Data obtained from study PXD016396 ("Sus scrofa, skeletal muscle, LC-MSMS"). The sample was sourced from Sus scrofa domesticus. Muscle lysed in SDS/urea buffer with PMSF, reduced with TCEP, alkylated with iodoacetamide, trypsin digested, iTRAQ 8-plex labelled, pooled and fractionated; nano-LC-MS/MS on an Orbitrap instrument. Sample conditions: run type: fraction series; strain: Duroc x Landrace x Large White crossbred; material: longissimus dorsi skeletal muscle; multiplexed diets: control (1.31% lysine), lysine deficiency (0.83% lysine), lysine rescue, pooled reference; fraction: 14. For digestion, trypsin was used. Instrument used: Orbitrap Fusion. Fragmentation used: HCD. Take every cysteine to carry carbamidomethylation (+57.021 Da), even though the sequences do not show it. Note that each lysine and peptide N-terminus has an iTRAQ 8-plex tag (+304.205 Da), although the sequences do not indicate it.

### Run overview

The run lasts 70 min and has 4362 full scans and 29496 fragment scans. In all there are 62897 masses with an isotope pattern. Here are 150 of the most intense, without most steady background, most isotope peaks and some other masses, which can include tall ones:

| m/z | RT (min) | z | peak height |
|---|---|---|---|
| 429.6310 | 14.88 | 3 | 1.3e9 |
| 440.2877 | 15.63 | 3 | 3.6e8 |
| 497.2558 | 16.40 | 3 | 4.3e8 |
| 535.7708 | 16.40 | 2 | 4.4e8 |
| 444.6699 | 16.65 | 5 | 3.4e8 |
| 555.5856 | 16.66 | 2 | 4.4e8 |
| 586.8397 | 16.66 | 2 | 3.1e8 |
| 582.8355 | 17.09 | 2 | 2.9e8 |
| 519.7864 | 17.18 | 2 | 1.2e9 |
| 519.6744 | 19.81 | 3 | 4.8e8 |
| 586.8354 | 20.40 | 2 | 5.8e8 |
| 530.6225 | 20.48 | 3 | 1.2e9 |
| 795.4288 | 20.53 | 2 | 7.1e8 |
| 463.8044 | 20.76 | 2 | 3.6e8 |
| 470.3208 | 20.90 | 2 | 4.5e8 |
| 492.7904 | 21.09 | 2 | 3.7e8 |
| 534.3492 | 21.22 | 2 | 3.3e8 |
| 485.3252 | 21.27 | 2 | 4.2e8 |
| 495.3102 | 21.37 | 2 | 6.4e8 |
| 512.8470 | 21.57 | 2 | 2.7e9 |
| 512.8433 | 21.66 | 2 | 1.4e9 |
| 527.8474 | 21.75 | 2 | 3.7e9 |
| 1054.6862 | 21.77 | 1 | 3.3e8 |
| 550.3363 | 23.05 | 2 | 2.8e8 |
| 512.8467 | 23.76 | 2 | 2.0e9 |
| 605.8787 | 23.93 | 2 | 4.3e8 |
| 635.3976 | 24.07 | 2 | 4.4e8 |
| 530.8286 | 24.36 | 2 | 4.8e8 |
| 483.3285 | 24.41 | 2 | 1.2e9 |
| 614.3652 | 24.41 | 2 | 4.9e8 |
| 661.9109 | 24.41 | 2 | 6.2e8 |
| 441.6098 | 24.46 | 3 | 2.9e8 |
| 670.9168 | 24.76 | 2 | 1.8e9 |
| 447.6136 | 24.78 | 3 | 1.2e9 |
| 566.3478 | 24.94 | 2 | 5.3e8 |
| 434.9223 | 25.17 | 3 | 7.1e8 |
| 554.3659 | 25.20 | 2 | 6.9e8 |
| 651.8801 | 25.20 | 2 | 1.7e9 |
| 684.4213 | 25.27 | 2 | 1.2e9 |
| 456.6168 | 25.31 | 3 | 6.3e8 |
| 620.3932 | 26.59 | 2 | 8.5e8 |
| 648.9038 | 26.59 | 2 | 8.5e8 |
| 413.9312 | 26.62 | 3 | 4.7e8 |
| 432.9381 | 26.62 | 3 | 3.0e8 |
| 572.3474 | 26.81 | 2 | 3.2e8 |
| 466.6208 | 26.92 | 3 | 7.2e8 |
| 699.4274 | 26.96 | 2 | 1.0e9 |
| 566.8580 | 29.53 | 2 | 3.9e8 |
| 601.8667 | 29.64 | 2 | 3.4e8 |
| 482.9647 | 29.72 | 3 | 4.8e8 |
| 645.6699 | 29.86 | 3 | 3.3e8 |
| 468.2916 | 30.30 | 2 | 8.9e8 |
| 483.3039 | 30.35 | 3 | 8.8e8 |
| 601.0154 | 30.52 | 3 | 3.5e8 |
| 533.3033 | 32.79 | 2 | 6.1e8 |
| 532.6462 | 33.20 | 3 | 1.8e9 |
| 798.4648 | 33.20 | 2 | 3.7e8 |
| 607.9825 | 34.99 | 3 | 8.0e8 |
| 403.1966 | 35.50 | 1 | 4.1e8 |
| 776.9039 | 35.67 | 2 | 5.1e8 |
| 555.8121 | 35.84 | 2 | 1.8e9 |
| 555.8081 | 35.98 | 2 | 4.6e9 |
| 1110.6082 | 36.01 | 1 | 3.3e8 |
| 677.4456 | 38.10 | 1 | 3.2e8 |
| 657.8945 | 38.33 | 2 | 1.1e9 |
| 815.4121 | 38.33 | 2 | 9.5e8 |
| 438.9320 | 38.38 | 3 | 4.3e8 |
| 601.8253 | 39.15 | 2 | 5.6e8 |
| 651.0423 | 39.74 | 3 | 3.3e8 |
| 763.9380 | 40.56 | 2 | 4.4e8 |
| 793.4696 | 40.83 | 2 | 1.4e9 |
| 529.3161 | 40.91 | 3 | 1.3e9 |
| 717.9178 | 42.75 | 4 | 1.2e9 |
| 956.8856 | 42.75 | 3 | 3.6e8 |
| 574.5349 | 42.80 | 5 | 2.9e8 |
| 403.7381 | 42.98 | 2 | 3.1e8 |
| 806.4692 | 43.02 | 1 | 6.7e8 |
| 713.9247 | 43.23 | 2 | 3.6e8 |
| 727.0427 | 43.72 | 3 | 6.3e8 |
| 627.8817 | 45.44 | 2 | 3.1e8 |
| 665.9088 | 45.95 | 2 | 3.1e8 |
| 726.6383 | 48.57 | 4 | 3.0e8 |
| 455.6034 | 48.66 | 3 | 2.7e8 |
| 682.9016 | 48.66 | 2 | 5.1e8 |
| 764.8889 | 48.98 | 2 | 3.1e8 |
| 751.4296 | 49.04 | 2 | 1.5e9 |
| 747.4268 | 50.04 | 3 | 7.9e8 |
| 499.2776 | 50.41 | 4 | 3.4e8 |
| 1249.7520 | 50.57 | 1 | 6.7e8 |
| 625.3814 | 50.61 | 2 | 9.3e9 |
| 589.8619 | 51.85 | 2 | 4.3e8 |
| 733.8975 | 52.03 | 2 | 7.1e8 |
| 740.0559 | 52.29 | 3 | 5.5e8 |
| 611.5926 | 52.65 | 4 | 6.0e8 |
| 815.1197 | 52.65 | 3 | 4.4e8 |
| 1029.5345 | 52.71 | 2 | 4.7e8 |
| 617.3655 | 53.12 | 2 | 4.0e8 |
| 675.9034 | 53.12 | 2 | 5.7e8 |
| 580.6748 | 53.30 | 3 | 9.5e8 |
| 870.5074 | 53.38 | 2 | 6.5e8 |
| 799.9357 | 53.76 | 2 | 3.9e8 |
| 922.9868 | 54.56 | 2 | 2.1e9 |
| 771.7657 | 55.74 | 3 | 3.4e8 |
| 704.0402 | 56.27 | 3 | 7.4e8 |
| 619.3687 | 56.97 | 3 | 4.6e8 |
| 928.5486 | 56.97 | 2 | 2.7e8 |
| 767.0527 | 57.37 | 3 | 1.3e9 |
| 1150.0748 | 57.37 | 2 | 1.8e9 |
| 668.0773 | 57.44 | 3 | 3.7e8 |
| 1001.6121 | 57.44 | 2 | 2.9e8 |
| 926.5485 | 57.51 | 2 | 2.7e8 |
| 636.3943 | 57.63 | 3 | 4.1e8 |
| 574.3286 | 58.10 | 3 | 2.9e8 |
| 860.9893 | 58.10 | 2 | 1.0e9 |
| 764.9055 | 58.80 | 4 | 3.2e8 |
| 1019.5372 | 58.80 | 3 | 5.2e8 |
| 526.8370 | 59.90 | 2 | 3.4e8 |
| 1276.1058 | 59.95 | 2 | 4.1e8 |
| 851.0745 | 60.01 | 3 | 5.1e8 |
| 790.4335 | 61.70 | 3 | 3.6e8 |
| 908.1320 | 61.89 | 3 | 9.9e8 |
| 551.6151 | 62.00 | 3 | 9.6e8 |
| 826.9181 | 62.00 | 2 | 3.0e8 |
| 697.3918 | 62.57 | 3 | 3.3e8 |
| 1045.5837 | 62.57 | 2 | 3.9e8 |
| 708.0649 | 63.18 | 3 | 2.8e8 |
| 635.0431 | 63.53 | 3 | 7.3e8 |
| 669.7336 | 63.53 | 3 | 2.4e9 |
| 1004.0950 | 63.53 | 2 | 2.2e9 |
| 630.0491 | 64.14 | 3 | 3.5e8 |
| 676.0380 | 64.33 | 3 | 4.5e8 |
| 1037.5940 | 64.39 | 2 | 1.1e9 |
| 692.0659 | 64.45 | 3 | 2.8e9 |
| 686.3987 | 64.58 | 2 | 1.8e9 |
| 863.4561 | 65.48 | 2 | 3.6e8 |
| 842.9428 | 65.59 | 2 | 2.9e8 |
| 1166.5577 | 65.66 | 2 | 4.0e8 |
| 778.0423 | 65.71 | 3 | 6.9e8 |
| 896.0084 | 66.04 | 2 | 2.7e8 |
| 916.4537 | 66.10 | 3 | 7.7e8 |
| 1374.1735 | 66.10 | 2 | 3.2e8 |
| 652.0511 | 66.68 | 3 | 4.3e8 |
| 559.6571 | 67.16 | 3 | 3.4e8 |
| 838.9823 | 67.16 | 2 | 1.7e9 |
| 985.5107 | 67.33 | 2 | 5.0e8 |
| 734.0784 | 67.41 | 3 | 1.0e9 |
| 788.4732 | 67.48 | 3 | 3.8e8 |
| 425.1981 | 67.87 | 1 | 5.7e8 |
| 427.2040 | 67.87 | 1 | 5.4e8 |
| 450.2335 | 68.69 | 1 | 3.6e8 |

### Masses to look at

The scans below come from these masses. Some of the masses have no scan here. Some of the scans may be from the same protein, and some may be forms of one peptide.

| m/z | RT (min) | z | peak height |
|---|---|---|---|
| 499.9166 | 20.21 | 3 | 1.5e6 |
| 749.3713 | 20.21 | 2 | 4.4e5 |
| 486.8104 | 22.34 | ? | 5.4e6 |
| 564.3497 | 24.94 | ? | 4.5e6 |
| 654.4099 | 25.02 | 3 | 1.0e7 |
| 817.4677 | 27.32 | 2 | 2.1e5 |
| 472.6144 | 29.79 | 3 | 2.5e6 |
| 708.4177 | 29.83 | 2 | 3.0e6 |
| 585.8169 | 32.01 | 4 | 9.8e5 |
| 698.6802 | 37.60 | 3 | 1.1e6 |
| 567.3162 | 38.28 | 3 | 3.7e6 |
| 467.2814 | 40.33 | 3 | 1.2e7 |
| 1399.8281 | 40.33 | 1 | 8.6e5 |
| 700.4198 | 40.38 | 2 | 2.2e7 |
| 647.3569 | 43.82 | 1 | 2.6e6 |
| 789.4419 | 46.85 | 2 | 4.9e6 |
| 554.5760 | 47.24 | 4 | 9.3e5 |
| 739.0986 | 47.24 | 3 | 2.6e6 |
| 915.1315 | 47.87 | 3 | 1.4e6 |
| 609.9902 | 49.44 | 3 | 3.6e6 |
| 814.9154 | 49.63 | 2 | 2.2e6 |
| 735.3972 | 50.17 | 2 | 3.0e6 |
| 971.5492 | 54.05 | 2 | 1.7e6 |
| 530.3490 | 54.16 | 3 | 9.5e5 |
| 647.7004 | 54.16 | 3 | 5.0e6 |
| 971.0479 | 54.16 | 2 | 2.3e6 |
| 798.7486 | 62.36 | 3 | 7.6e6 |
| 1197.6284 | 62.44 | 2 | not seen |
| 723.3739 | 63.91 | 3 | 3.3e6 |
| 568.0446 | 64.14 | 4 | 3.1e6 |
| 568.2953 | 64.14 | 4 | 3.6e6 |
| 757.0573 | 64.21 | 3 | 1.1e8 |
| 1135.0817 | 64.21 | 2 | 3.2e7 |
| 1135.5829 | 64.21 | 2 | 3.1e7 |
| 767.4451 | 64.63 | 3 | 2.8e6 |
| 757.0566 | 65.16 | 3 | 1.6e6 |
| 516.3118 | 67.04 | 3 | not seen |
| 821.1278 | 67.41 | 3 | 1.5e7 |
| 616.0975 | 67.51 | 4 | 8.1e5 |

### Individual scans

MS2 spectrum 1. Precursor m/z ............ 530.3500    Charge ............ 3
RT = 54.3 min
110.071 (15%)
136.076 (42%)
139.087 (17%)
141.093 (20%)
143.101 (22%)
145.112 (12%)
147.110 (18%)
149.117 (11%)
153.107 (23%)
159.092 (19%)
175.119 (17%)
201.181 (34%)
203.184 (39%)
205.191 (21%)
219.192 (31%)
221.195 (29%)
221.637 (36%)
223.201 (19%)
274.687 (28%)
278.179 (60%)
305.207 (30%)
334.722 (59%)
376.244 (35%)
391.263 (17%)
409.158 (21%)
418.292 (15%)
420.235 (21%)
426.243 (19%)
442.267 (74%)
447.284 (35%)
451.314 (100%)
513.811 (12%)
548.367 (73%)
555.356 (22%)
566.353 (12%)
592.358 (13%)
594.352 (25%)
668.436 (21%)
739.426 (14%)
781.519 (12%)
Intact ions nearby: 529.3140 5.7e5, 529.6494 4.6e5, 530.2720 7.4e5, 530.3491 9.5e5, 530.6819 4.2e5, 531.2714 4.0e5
Candidates:
1. HLIILPFK: moderate, 75%
2. HLIILFPK: very weak, 15%
Two adjacent residues could be the other way round.
Explained peaks, taking the likeliest candidate:
  110.071 imm H
  221.637 b1^2
  278.179 b2^2
  334.722 b3^2
  391.263 b4^2
  442.267 b1
  451.314 y1
  555.356 b2
  668.436 b3
  781.519 b4

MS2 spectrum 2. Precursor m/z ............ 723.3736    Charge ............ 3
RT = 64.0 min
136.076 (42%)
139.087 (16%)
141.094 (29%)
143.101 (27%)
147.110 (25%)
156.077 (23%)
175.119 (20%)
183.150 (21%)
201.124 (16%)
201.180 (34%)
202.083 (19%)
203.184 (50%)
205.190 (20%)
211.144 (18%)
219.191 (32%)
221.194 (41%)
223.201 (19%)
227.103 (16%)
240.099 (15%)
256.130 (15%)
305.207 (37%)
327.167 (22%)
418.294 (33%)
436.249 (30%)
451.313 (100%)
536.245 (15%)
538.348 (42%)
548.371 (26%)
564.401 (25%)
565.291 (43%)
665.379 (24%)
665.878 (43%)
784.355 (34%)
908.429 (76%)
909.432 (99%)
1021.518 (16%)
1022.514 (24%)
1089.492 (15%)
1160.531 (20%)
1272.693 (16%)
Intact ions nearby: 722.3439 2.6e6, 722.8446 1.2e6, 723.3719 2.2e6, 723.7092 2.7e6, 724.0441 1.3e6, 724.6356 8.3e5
Candidates:
1. CGFDFTGALEDISK: moderate, 80%
Explained peaks:
  451.313 y1
  538.348 y2
  784.355 b4
  1089.492 b7
  1160.531 b8

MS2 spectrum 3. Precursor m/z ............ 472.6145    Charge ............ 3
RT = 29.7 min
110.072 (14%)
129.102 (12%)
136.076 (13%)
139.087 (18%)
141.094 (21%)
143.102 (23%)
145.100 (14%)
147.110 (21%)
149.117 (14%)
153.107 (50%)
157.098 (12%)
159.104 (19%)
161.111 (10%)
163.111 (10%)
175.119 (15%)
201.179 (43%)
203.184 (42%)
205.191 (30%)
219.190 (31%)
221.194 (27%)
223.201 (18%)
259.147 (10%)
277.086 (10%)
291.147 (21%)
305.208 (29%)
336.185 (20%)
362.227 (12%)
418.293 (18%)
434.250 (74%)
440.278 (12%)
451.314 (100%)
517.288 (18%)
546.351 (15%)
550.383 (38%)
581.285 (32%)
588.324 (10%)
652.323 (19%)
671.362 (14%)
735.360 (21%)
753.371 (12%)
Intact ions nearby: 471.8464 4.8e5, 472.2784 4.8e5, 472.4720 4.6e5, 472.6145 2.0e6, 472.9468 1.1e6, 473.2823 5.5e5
Candidates:
1. EM[Oxidation]ATLVK: very strong, 99%
Explained peaks:
  305.208 cleaved tag
  434.250 b1
  451.314 y1
  517.288 b2-CH4SO
  550.383 y2
  581.285 b2
  588.324 b3-CH4SO
  652.323 b3
  735.360 b4-H2O
  753.371 b4

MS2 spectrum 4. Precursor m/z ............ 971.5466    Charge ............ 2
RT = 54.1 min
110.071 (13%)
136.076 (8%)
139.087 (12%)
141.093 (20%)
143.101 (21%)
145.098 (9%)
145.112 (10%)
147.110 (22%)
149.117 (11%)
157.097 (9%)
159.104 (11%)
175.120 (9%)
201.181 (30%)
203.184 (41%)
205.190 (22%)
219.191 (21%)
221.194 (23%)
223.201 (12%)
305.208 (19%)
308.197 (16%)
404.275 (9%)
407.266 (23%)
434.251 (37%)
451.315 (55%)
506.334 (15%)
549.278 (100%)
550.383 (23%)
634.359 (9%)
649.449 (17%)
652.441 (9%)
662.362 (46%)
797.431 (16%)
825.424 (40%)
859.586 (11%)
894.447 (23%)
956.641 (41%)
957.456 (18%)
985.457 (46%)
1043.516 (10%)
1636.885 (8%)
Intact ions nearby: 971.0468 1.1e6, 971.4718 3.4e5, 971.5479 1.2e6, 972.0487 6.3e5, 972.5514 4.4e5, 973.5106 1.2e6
Candidates:
1. EDLYCPPIVVK with an M+1 precursor: very strong, 99%
Explained peaks:
  136.076 imm Y
  305.208 cleaved tag
  308.197 internal PPI
  407.266 internal PPIV
  434.251 b1
  451.315 y1
  506.334 internal PPIVV
  549.278 b2
  550.383 y2
  649.449 y3
  662.362 b3
  797.431 a4
  825.424 b4
  859.586 y5
  956.641 y6
  957.456 a5
  985.457 b5

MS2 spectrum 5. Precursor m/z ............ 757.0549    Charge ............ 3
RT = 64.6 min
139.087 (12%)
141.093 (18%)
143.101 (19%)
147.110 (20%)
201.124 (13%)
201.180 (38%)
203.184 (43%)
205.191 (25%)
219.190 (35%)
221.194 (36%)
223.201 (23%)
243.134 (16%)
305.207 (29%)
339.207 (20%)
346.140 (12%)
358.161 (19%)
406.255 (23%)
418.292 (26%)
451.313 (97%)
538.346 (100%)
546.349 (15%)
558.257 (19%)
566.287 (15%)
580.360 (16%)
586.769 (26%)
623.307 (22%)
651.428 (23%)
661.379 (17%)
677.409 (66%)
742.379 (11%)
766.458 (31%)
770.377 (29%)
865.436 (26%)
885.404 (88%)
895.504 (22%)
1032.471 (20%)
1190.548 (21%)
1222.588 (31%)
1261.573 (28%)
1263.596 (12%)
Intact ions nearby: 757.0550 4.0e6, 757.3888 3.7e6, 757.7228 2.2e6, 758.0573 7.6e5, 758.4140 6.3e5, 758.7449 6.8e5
Candidates:
1. TCGFDFTGALEDISK: very strong, 99%
Explained peaks:
  201.124 internal IS
  243.134 internal LE
  358.161 internal LED
  406.255 b1
  451.313 y1
  538.346 y2
  566.287 b2
  623.307 b3
  651.428 y3
  742.379 a4
  766.458 y4
  770.377 b4
  885.404 b5
  895.504 y5
  1032.471 b6
  1190.548 b8
  1261.573 b9

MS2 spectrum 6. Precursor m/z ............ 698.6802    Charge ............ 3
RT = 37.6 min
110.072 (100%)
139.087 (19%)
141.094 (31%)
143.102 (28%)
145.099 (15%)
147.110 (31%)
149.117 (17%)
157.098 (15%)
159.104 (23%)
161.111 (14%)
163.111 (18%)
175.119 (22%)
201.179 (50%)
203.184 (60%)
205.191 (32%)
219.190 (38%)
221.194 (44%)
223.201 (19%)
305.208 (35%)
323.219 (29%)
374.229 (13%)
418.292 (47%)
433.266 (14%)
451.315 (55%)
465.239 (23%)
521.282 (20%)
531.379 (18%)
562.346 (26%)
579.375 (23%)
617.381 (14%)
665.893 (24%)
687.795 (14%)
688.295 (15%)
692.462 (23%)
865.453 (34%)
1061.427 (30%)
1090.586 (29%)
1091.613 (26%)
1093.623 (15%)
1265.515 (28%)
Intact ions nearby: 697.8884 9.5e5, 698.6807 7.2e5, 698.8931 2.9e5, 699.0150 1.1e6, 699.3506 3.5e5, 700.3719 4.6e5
Candidates:
1. CYSCGEFGHIQK: very strong, 99%
Explained peaks:
  110.072 imm H
  305.208 cleaved tag
  451.315 y1
  465.239 b1
  562.346 y2-NH3
  579.375 y2
  692.462 y3
  1061.427 b6
  1265.515 b8

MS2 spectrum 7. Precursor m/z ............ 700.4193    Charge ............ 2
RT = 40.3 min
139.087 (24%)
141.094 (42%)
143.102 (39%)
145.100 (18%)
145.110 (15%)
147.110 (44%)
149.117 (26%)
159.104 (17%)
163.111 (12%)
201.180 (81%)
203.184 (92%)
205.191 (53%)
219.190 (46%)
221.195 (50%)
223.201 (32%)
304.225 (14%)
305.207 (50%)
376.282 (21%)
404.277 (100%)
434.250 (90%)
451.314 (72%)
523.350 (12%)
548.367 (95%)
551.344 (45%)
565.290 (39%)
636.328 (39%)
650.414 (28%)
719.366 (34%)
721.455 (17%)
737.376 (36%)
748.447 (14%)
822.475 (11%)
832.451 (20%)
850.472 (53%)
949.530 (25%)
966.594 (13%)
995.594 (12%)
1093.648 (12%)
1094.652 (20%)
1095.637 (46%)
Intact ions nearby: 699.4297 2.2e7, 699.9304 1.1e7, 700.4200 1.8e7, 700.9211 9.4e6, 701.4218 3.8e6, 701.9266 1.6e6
Relative to scan 3, the neutral mass is about 16.00 Da lighter. Recurring here: that scan's b1 and y1. Moved by the same mass: that scan's b2 to 565.290, b3 to 636.328, b4 to 737.376.
Candidates:
1. EMATLVK: very strong, 99%
Explained peaks:
  434.250 b1
  451.314 y1
  565.290 b2
  636.328 b3
  719.366 b4-H2O
  737.376 b4
  832.451 b5-H2O
  850.472 b5
  949.530 b6
  966.594 y6

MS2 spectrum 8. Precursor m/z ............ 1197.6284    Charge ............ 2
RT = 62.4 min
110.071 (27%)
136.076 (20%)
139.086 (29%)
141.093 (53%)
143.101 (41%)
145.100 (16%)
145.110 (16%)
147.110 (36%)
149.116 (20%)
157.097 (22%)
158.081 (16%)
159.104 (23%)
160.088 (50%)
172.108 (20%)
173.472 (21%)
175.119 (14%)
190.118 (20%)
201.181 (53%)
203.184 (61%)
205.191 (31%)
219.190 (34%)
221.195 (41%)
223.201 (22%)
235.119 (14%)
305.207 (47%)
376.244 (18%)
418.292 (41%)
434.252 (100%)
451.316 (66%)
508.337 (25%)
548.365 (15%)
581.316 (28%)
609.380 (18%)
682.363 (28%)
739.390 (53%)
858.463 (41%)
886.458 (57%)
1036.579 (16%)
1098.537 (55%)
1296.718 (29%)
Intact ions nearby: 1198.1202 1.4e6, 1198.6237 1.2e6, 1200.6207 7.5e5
Candidates:
1. EFTGFPDPYAELNTGK: very strong, 99%
Explained peaks:
  136.076 imm Y
  434.252 b1
  451.316 y1
  508.337 y2
  581.316 b2
  609.380 y3
  682.363 b3
  739.390 b4
  858.463 a5
  886.458 b5
  1036.579 y7
  1098.537 b7
  1296.718 y9

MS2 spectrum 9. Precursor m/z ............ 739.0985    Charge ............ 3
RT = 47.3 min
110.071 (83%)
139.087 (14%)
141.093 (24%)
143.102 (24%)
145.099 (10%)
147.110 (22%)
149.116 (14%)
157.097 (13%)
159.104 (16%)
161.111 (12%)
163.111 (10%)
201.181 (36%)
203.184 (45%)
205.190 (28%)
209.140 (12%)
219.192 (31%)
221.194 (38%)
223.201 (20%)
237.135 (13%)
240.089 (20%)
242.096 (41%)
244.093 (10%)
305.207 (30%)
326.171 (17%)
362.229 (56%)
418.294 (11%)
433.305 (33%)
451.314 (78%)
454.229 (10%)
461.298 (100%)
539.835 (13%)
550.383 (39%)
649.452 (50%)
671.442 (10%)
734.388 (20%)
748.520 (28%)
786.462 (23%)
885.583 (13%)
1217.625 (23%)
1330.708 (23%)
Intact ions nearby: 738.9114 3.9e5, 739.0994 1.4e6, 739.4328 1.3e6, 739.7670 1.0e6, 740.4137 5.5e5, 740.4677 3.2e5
Candidates:
1. GVPLDQSSELHVVVK: very strong, 99%
Explained peaks:
  110.071 imm H
  209.140 internal HV-CO
  237.135 internal HV
  244.093 internal DQ
  326.171 internal PLD
  362.229 b1
  433.305 a2
  451.314 y1
  454.229 internal PLDQ
  461.298 b2
  550.383 y2
  649.452 y3
  671.442 b4
  734.388 b11^2
  748.520 y4
  786.462 b5
  885.583 y5
  1217.625 b9
  1330.708 b10

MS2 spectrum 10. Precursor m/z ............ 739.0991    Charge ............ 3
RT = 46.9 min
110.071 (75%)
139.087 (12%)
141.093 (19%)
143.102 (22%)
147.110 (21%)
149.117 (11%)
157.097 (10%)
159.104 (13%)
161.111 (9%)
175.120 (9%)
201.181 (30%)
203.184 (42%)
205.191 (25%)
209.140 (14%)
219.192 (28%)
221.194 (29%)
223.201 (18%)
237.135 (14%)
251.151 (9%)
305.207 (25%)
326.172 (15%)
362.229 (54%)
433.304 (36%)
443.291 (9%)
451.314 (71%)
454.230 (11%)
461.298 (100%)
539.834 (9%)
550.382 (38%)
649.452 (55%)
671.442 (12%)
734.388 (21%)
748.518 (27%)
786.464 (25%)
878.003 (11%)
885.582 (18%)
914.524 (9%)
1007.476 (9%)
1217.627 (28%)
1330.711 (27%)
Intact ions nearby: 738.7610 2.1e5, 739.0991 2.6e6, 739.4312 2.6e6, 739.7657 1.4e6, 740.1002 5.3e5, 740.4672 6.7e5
Same precursor as scan 9 and at about the same time. Shared peaks include that scan's b9, b10, b11^2, y1, y2, y3, y4 and y5.
Candidates:
1. GVPLDQSSELHVVVK: very strong, 99%
Explained peaks:
  110.071 imm H
  209.140 internal HV-CO
  237.135 internal HV
  251.151 internal LH
  326.172 internal PLD
  362.229 b1
  433.304 a2
  443.291 y5^2
  451.314 y1
  454.230 internal PLDQ
  461.298 b2
  550.382 y2
  649.452 y3
  671.442 b4
  734.388 b11^2
  748.518 y4
  786.464 b5
  878.003 y13^2
  885.582 y5
  914.524 b6
  1217.627 b9
  1330.711 b10

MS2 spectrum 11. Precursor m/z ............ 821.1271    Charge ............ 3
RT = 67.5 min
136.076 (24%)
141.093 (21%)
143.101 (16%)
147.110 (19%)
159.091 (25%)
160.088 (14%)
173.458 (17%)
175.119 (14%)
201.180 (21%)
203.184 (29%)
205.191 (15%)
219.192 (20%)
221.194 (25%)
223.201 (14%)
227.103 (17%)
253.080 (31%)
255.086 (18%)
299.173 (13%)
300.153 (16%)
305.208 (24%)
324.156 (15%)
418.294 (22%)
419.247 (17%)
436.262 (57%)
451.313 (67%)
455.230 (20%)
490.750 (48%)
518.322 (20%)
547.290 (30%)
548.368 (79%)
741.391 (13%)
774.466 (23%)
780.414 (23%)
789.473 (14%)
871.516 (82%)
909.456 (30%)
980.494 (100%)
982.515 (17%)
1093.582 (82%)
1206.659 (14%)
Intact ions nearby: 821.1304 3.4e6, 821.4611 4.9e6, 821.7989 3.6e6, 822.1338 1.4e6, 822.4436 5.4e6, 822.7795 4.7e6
Candidates:
1. NVFDEAILAALEPPEPK: very strong, 99%
Explained peaks:
  227.103 internal EP
  324.156 internal EPP
  436.262 y5^2
  451.313 y1
  518.322 b2
  548.368 y2
  774.466 y4
  780.414 b4
  871.516 y5
  909.456 b5
  980.494 b6
  1093.582 b7
  1206.659 b8

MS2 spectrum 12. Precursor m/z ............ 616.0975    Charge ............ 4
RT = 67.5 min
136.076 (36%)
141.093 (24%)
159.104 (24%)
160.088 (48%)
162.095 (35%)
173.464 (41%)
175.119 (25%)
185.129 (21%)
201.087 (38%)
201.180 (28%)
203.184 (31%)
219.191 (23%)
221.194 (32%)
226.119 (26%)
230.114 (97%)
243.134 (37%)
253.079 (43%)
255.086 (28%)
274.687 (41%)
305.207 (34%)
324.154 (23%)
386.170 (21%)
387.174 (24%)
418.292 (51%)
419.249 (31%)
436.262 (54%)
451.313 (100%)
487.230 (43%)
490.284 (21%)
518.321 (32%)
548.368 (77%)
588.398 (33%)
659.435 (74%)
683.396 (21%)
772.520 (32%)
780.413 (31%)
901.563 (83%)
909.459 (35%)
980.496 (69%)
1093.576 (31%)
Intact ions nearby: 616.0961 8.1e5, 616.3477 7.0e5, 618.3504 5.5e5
Same neutral mass as scan 11, at another charge and at about the same time. Shared peaks include scan 11's b2, b4, b5, b6, b7, y1, y2 and y5^2.
Candidates:
1. NVFDEAILAALEPPEPK: very strong, 99%
Explained peaks:
  274.687 y2^2
  324.154 internal EPP
  419.249 b1
  436.262 y5^2
  451.313 y1
  518.321 b2
  548.368 y2
  780.413 b4
  909.459 b5
  980.496 b6
  1093.576 b7

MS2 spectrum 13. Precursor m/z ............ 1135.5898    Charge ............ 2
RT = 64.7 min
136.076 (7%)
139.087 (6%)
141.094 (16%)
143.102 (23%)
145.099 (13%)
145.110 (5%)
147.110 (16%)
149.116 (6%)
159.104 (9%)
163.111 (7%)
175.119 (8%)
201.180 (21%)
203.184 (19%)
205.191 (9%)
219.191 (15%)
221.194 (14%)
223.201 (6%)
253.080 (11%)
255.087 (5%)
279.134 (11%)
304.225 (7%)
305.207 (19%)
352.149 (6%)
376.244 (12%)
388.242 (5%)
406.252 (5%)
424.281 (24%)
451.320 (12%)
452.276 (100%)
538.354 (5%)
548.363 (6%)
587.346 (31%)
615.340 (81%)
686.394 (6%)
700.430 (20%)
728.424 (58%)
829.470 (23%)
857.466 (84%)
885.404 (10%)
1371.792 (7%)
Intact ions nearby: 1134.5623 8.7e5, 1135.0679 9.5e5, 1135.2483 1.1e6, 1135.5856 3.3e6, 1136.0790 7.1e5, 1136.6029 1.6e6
Candidates:
1. TCGFDFTGALEDISK with an M+1 precursor: weak, 60%
Explained peaks:
  406.252 b1
  451.320 y1
  538.354 y2
  885.404 b5

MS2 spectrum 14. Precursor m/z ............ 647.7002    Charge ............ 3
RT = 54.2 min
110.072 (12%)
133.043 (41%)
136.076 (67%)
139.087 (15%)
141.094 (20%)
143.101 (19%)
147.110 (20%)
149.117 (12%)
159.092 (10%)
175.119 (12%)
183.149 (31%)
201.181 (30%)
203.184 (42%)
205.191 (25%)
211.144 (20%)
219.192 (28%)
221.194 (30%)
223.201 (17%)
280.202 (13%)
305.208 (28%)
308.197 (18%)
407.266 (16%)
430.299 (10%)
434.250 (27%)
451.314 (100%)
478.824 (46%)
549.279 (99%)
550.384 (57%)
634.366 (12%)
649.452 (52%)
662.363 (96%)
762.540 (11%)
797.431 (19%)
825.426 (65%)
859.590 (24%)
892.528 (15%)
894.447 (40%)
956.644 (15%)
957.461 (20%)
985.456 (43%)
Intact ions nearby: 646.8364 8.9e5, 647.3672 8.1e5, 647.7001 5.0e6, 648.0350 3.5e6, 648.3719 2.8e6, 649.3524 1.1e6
Candidates:
1. EDLYCPPIVVK: very strong, 99%
Explained peaks:
  133.043 imm C(cam)
  136.076 imm Y
  183.149 internal PI-CO
  211.144 internal PI
  308.197 internal PPI
  407.266 internal PPIV
  430.299 y5^2
  434.250 b1
  451.314 y1
  478.824 y6^2
  549.279 b2
  550.384 y2
  634.366 a3
  649.452 y3
  662.363 b3
  762.540 y4
  797.431 a4
  825.426 b4
  859.590 y5
  956.644 y6
  957.461 a5
  985.456 b5

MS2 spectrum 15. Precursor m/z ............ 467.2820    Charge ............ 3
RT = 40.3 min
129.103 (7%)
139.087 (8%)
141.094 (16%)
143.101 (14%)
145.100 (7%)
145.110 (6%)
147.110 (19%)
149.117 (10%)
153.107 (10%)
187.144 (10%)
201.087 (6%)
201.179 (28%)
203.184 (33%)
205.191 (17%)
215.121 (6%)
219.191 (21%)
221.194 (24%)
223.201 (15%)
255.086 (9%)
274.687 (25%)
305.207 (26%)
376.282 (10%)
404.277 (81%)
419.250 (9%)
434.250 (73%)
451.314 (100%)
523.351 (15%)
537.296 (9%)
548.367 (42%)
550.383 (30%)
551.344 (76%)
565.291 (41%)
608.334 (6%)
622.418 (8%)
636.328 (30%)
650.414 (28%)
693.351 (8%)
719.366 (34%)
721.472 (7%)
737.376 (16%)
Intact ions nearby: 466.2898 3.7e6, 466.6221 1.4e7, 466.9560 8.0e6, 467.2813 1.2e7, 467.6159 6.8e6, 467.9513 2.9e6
The same neutral mass as scan 7, in a different charge state and at about the same time. Shared peaks include scan 7's b1, b2, b3, b4 and y1.
Candidates:
1. EMATLVK: very strong, 99%
Explained peaks:
  305.207 cleaved tag
  434.250 b1
  451.314 y1
  537.296 a2
  550.383 y2
  565.291 b2
  608.334 a3
  636.328 b3
  719.366 b4-H2O
  737.376 b4

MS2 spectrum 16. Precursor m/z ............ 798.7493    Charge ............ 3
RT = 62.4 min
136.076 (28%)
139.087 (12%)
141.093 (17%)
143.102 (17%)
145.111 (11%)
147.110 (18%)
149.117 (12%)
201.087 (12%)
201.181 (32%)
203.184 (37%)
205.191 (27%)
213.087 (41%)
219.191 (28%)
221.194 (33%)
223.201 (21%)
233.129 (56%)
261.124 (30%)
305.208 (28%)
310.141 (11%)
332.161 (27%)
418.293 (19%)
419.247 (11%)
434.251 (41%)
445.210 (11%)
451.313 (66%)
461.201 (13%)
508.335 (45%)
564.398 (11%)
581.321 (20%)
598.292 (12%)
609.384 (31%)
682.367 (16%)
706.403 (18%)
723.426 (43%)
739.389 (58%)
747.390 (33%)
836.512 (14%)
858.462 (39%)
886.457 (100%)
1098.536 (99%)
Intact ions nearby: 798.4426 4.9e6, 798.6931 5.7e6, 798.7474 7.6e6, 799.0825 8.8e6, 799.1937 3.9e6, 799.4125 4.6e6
The same neutral mass as scan 8, at another charge and at about the same time. Recurring here: that scan's b2, b3, b4, b5, b7, y1, y2 and y3.
Candidates:
1. EFTGFPDPYAELNTGK: very strong, 99%
Explained peaks:
  136.076 imm Y
  201.087 internal AE
  213.087 internal PD
  233.129 internal PY-CO
  261.124 internal PY
  332.161 internal PYA
  434.251 b1
  451.313 y1
  461.201 internal PYAE
  508.335 y2
  581.321 b2
  609.384 y3
  682.367 b3
  706.403 y4-NH3
  723.426 y4
  739.389 b4
  836.512 y5
  858.462 a5
  886.457 b5
  1098.536 b7

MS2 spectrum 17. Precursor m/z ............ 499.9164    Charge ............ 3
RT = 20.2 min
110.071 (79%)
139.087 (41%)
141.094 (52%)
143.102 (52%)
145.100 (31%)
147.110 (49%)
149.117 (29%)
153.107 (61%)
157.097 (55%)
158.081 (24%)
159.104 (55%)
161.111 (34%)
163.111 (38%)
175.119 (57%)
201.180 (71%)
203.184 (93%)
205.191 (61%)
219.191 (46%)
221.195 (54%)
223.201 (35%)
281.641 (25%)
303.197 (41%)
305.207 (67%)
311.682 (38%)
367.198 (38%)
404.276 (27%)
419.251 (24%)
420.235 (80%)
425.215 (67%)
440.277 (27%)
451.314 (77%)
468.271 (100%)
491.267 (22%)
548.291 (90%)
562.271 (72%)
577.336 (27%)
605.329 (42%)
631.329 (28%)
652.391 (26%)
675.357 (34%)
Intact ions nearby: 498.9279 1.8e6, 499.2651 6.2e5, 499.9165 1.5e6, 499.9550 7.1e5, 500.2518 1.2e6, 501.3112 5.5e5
Candidates:
1. DAGM[Oxidation]QLHSYR: very strong, 99%
Explained peaks:
  110.071 imm H
  175.119 y1
  281.641 y4^2
  420.235 b1
  425.215 y3
  491.267 b2
  548.291 b3
  562.271 y4
  631.329 b4-CH4SO
  675.357 y5

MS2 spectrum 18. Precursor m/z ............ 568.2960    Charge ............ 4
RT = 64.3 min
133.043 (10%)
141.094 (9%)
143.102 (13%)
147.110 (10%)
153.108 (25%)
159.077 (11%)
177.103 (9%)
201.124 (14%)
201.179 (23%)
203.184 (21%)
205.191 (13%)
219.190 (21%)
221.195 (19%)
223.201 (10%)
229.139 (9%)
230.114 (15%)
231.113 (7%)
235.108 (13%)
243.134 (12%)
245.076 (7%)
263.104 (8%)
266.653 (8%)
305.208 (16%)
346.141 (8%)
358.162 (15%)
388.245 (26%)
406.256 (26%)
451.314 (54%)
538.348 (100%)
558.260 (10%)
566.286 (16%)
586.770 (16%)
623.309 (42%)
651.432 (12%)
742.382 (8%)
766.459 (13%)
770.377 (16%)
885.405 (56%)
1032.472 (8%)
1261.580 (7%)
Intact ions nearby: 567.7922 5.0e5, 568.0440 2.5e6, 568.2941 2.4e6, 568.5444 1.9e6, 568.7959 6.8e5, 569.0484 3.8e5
Candidates:
1. TCGFDFTGALEDISK with an M+1 precursor: very strong, 99%
Explained peaks:
  133.043 imm C(cam)
  159.077 internal TG
  201.124 internal IS
  230.114 internal TGA
  235.108 internal FD-CO
  243.134 internal LE
  245.076 internal ED
  263.104 internal FD
  358.162 internal LED
  406.256 b1
  451.314 y1
  538.348 y2
  566.286 b2
  623.309 b3
  651.432 y3
  742.382 a4
  766.459 y4
  770.377 b4
  885.405 b5
  1032.472 b6
  1261.580 b9

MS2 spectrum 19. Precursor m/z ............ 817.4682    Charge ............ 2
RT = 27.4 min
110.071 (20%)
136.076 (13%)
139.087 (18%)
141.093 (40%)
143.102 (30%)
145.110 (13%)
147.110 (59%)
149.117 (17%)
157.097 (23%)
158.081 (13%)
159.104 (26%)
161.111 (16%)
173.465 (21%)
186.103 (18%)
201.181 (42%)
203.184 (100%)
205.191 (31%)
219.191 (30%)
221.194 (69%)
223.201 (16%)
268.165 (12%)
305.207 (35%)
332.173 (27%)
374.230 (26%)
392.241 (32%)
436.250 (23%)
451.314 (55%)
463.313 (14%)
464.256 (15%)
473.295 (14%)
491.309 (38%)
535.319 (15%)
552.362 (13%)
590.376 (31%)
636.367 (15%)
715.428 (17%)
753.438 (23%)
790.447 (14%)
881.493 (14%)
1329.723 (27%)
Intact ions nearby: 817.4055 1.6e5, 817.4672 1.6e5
Candidates:
1. SVVYQQSSK: very strong, 99%
Explained peaks:
  136.076 imm Y
  305.207 cleaved tag
  392.241 b1
  451.314 y1
  463.313 a2
  473.295 b2-H2O
  491.309 b2
  590.376 b3
  753.438 b4
  881.493 b5

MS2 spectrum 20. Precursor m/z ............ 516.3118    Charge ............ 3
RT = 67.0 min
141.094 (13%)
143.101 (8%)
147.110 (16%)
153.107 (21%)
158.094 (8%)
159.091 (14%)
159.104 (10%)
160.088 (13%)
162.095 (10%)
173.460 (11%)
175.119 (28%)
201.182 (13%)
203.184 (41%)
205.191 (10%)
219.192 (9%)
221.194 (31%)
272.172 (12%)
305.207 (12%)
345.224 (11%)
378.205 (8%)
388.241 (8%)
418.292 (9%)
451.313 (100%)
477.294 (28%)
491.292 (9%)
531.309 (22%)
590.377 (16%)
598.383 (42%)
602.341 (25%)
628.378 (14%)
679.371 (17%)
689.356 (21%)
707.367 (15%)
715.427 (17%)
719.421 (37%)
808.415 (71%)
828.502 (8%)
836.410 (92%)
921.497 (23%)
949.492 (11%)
Candidates:
1. TAIEILAWGLR: very strong, 98%
Explained peaks:
  158.094 y1-NH3
  159.091 imm W
  175.119 y1
  345.224 y3
  477.294 b2
  531.309 y4
  590.377 b3
  602.341 y5
  715.427 y6
  719.421 b4
  828.502 y7

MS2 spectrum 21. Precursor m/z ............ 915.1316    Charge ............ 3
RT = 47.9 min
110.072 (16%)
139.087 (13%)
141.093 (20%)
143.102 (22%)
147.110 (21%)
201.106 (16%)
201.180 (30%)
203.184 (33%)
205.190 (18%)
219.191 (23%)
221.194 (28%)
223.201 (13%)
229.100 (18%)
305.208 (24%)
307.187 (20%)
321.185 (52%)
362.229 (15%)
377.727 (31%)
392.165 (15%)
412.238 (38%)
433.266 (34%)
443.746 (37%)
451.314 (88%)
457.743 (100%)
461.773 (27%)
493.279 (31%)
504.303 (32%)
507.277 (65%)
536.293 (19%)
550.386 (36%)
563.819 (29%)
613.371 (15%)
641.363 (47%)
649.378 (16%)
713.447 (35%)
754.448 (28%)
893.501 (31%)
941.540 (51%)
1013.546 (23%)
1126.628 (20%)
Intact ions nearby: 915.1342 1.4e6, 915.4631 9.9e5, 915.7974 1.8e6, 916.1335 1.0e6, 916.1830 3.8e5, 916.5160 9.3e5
Candidates:
1. QAHLCVLASNCDEPMYVK: very strong, 99%
Explained peaks:
  110.072 imm H
  201.106 internal PM-CO
  229.100 internal PM
  321.185 b3^2
  377.727 b4^2
  392.165 internal PMY
  433.266 b1
  451.314 y1
  457.743 b5^2
  504.303 b2
  507.277 b6^2
  550.386 y2
  563.819 b7^2
  613.371 a3
  641.363 b3
  713.447 y3
  754.448 b4
  941.540 y5
  1013.546 b6
  1126.628 b7

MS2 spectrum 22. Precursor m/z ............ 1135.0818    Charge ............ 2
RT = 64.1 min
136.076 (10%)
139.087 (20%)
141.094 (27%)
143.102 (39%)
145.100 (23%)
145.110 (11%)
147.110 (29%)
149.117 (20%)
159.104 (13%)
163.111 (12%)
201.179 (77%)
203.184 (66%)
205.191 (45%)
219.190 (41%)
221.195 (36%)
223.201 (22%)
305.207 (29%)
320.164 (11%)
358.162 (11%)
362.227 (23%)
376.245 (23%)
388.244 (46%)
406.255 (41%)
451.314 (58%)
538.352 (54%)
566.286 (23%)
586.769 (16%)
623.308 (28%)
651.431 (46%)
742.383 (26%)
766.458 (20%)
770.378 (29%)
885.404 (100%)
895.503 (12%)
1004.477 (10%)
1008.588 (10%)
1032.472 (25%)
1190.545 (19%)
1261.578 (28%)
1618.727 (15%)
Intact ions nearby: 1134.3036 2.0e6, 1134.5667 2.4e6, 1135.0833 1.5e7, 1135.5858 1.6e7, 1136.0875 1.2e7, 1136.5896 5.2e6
Same neutral mass as scan 5, in a different charge state and at about the same time. The peaks in common include that scan's b6, b8, b9, y1, y2, y3, y4 and y5.
Candidates:
1. TCGFDFTGALEDISK: very strong, 99%
Explained peaks:
  358.162 internal LED
  406.255 b1
  451.314 y1
  538.352 y2
  566.286 b2
  623.308 b3
  651.431 y3
  742.383 a4
  766.458 y4
  770.378 b4
  885.404 b5
  895.503 y5
  1004.477 a6
  1008.588 y6
  1032.472 b6
  1190.545 b8
  1261.578 b9
  1618.727 b12

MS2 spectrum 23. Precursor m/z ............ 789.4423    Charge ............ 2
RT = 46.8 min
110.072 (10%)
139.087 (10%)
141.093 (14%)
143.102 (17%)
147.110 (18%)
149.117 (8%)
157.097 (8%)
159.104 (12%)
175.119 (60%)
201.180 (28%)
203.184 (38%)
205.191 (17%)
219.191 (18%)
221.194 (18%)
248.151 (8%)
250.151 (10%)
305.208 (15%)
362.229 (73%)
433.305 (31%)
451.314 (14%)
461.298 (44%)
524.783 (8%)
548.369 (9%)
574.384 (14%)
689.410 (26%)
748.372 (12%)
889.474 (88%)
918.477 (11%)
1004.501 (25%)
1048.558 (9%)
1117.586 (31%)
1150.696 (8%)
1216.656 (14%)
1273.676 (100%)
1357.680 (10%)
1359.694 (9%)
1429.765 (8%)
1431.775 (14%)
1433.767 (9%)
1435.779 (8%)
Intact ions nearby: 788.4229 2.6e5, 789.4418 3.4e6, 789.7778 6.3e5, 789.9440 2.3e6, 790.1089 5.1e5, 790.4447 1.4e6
Candidates:
1. GVIDTGNSLIER: very strong, 99%
Explained peaks:
  175.119 y1
  362.229 b1
  433.305 a2
  461.298 b2
  574.384 b3
  689.410 b4
  889.474 y8
  1004.501 y9
  1048.558 b8
  1117.586 y10
  1216.656 y11

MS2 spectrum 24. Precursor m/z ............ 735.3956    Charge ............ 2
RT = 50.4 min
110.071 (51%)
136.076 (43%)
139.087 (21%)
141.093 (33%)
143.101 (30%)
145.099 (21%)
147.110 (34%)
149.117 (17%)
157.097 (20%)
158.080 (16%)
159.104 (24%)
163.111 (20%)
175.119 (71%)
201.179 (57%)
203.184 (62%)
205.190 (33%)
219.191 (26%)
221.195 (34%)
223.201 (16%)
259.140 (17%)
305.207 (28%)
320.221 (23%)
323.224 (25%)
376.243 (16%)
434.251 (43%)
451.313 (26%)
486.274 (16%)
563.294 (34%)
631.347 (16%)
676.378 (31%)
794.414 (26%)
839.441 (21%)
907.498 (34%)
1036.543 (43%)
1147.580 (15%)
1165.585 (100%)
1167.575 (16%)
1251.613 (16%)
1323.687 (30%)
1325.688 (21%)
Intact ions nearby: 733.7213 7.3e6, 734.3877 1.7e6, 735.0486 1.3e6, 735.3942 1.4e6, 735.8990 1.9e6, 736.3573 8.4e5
Candidates:
1. EELYQNLTR: very strong, 99%
Explained peaks:
  136.076 imm Y
  175.119 y1
  259.140 y2-NH3
  434.251 b1
  486.274 y4-NH3
  563.294 b2
  631.347 y5
  676.378 b3
  794.414 y6
  839.441 b4
  907.498 y7
  1036.543 y8

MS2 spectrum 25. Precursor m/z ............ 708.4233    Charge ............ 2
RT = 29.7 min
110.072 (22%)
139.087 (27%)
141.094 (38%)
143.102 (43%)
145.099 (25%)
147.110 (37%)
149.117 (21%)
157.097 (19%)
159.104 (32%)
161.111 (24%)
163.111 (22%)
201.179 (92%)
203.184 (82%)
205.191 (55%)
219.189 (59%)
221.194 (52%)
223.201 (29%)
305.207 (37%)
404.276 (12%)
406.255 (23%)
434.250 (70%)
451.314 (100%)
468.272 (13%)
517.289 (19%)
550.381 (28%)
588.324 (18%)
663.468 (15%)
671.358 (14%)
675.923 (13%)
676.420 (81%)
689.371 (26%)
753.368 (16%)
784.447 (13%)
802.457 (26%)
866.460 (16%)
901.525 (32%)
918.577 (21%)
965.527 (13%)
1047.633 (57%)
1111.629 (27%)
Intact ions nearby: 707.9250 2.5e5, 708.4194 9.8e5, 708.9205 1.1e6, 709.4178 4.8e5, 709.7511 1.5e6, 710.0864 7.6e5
The same neutral mass as scan 3, at another charge and at about the same time. The peaks in common include scan 3's b1, b4, y1 and y2.
Candidates:
1. EM[Oxidation]ATLVK: very strong, 98%
Explained peaks:
  406.255 a1
  434.250 b1
  451.314 y1
  517.289 b2-CH4SO
  550.381 y2
  588.324 b3-CH4SO
  663.468 y3
  676.420 precursor-CH4SO^2
  689.371 b4-CH4SO
  753.368 b4
  802.457 b5-CH4SO
  866.460 b5
  901.525 b6-CH4SO
  965.527 b6

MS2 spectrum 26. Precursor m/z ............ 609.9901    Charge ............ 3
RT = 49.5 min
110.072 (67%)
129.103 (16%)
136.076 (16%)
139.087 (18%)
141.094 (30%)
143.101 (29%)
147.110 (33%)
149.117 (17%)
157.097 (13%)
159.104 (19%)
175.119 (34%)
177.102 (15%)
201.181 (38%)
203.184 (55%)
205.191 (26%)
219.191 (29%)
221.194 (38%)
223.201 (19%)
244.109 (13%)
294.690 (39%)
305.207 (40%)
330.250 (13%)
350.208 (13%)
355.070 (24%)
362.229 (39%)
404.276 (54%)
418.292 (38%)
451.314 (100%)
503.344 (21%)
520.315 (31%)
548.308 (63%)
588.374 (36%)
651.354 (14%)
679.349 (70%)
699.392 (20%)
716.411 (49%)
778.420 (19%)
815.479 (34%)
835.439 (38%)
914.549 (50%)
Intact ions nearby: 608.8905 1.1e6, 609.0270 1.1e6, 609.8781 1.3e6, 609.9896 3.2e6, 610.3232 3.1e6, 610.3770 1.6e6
Candidates:
1. GWMVGFEEHK: very strong, 99%
Explained peaks:
  110.072 imm H
  294.690 y2^2
  350.208 y3-H2O^2
  362.229 b1
  451.314 y1
  520.315 a2
  548.308 b2
  588.374 y2
  651.354 a3
  679.349 b3
  778.420 b4
  835.439 b5

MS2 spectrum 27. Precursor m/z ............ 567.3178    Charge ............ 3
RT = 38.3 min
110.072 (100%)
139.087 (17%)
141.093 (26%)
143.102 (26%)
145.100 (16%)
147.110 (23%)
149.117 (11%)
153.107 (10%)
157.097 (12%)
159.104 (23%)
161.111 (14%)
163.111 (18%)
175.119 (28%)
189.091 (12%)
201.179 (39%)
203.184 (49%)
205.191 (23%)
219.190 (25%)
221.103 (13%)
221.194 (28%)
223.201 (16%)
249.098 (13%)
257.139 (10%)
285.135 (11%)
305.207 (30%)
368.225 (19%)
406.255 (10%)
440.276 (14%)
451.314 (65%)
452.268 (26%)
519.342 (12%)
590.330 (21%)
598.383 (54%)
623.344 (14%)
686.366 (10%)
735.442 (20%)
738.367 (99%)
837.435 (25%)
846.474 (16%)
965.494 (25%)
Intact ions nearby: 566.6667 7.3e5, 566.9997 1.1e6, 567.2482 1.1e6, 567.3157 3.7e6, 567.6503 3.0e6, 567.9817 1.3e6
Candidates:
1. FGNDVQHFK: strong, 90%
Explained peaks:
  110.072 imm H
  257.139 internal HF-CO
  285.135 internal HF
  368.225 y3^2
  451.314 y1
  598.383 y2
  623.344 b3
  735.442 y3
  738.367 b4
  837.435 b5
  846.474 y4-NH3
  965.494 b6

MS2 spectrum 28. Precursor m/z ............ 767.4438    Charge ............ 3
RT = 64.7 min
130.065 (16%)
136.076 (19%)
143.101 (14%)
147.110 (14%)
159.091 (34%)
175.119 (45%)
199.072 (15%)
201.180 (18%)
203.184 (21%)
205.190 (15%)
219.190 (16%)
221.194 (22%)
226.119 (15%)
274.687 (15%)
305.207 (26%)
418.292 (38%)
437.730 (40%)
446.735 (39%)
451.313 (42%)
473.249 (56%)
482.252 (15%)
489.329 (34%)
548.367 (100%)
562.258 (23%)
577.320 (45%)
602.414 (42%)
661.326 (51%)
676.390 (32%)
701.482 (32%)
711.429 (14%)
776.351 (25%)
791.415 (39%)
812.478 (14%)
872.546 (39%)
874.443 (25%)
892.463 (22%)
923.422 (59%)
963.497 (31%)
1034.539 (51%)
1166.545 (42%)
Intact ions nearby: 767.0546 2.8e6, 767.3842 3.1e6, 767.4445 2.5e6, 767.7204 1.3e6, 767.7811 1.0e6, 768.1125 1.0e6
Candidates:
1. LALVGNWGTTGLTYPK with an M+1 precursor: very strong, 99%
Explained peaks:
  136.076 imm Y
  159.091 imm W
  274.687 y2^2
  418.292 b1
  451.313 y1
  489.329 b2
  548.367 y2
  602.414 b3
  701.482 b4
  711.429 y3
  791.415 y12-NH3^2
  812.478 y4
  872.546 b6

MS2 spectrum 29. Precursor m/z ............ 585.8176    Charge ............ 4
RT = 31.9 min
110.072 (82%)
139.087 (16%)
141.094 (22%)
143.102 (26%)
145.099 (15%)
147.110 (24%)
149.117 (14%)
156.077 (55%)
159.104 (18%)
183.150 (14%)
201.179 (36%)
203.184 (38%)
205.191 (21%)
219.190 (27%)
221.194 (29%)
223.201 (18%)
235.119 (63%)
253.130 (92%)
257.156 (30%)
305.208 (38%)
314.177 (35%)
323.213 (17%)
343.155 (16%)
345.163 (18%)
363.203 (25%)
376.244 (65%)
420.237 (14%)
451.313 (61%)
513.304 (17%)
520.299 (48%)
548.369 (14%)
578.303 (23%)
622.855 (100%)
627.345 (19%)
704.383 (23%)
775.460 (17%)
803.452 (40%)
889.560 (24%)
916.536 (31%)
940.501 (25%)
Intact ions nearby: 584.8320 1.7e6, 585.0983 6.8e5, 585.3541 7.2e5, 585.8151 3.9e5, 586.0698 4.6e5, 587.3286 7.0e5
Candidates:
1. AHNPTGVDPRPEQWK: weak, 50%
Explained peaks:
  110.072 imm H
  257.156 b2^2
  305.208 cleaved tag
  314.177 b3^2
  376.244 b1
  451.313 y1
  513.304 b2
  622.855 y7^2
  627.345 b3

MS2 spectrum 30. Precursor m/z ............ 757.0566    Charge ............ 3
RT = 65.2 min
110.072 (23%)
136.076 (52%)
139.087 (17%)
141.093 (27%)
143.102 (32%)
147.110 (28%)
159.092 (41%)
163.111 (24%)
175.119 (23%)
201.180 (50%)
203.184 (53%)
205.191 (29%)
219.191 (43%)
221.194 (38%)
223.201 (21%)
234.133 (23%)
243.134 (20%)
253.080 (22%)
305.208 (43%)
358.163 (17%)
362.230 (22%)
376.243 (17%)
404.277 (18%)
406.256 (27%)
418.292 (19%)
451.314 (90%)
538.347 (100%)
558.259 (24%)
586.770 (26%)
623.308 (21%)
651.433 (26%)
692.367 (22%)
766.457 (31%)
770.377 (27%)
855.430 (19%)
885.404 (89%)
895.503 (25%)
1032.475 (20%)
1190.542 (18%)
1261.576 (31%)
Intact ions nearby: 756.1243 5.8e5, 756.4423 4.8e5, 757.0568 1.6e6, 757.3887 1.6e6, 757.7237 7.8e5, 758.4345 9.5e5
The same neutral mass as scan 22, at another charge. The peaks in common include that scan's b6, b8, b9, y1, y2, y3, y4 and y5.
Candidates:
1. TCGFDFTGALEDISK: very strong, 99%
Explained peaks:
  406.256 b1
  451.314 y1
  538.347 y2
  623.308 b3
  651.433 y3
  766.457 y4
  770.377 b4
  885.404 b5
  895.503 y5
  1032.475 b6
  1190.542 b8
  1261.576 b9

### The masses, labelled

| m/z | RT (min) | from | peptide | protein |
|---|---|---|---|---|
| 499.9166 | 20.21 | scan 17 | DAGM[Oxidation]QLHSYR | GOT2 |
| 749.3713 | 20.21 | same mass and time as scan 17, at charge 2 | DAGM[Oxidation]QLHSYR | GOT2 |
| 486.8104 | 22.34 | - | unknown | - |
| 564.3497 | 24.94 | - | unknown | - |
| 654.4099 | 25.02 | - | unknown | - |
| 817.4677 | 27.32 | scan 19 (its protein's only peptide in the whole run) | SVVYQQSSK | USP10 (rests on one peptide) |
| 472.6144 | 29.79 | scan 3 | EM[Oxidation]ATLVK | GOT2 |
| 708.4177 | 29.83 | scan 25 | EM[Oxidation]ATLVK | GOT2 |
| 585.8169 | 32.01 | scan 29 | AHNPTGVDPRPEQWK (uncertain) | GOT2, if the peptide is right |
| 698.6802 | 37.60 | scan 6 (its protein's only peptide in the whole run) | CYSCGEFGHIQK | CCHC-type zinc finger nucleic acid binding protein (A0A480V605) (rests on one peptide) |
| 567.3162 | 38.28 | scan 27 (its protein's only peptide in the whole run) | FGNDVQHFK | GRB2 (rests on one peptide) |
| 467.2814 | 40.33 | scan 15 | EMATLVK | GOT2 |
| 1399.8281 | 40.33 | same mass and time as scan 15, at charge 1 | EMATLVK | GOT2 |
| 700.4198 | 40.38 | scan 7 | EMATLVK | GOT2 |
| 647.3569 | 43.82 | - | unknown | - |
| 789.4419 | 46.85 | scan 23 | GVIDTGNSLIER | SPTAN1 |
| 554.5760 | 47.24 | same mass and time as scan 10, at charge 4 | GVPLDQSSELHVVVK | Dysferlin (A0A8D0WS70) |
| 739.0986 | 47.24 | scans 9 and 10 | GVPLDQSSELHVVVK | Dysferlin (A0A8D0WS70) |
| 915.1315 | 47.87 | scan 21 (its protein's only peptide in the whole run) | QAHLCVLASNCDEPMYVK | RPS12 (rests on one peptide) |
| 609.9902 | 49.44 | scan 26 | GWMVGFEEHK | Dysferlin (A0A8D0WS70) |
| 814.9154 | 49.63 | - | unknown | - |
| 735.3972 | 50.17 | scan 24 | EELYQNLTR | SPTAN1 |
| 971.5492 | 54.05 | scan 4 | EDLYCPPIVVK with an M+1 precursor | Dysferlin (A0A8D0WS70) |
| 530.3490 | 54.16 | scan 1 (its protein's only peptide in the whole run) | HLIILPFK (uncertain) | DEP domain-containing protein (A0A4X1UN67), if the peptide is right (rests on one peptide) |
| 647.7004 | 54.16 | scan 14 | EDLYCPPIVVK | Dysferlin (A0A8D0WS70) |
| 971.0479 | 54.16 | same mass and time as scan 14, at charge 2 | EDLYCPPIVVK | Dysferlin (A0A8D0WS70) |
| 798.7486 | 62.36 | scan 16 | EFTGFPDPYAELNTGK | Dysferlin (A0A8D0WS70) |
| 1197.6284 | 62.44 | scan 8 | EFTGFPDPYAELNTGK | Dysferlin (A0A8D0WS70) |
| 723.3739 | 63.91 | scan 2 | CGFDFTGALEDISK (uncertain) | GOT2, if the peptide is right |
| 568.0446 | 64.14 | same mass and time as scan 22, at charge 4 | TCGFDFTGALEDISK | GOT2 |
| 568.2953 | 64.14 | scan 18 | TCGFDFTGALEDISK with an M+1 precursor | GOT2 |
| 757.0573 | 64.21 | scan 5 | TCGFDFTGALEDISK | GOT2 |
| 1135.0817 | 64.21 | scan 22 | TCGFDFTGALEDISK | GOT2 |
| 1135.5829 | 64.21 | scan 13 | TCGFDFTGALEDISK with an M+1 precursor (uncertain) | GOT2, if the peptide is right |
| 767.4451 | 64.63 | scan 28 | LALVGNWGTTGLTYPK with an M+1 precursor | Dysferlin (A0A8D0WS70) |
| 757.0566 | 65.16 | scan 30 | TCGFDFTGALEDISK | GOT2 |
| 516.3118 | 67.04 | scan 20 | TAIEILAWGLR | Dysferlin (A0A8D0WS70) |
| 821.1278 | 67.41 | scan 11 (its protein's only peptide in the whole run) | NVFDEAILAALEPPEPK | CDC42 (rests on one peptide) |
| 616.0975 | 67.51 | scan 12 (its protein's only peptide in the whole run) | NVFDEAILAALEPPEPK | CDC42 (rests on one peptide) |

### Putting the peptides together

- Scans 3, 5, 7, 15, 17, 18, 22, 25 and 30: 3 peptides of Aspartate aminotransferase, mitochondrial (GOT2, P00506). These scans cover residues 171-180, 186-200 and 228-234 of its 430 residues. Scans 2, 13 and 29 may belong here too.
- Scans 4, 8, 9, 10, 14, 16, 20, 26 and 28: 6 peptides of Dysferlin (A0A8D0WS70). These scans cover residues 57-71, 565-580, 922-937, 1366-1376, 1428-1438 and 1897-1906 of its 2123 residues.
- Scans 23 and 24: 2 peptides of Spectrin alpha chain, non-erythrocytic 1 (SPTAN1, A0A0B8RZ36). These scans cover residues 1588-1599 and 2407-2415 of its 2452 residues.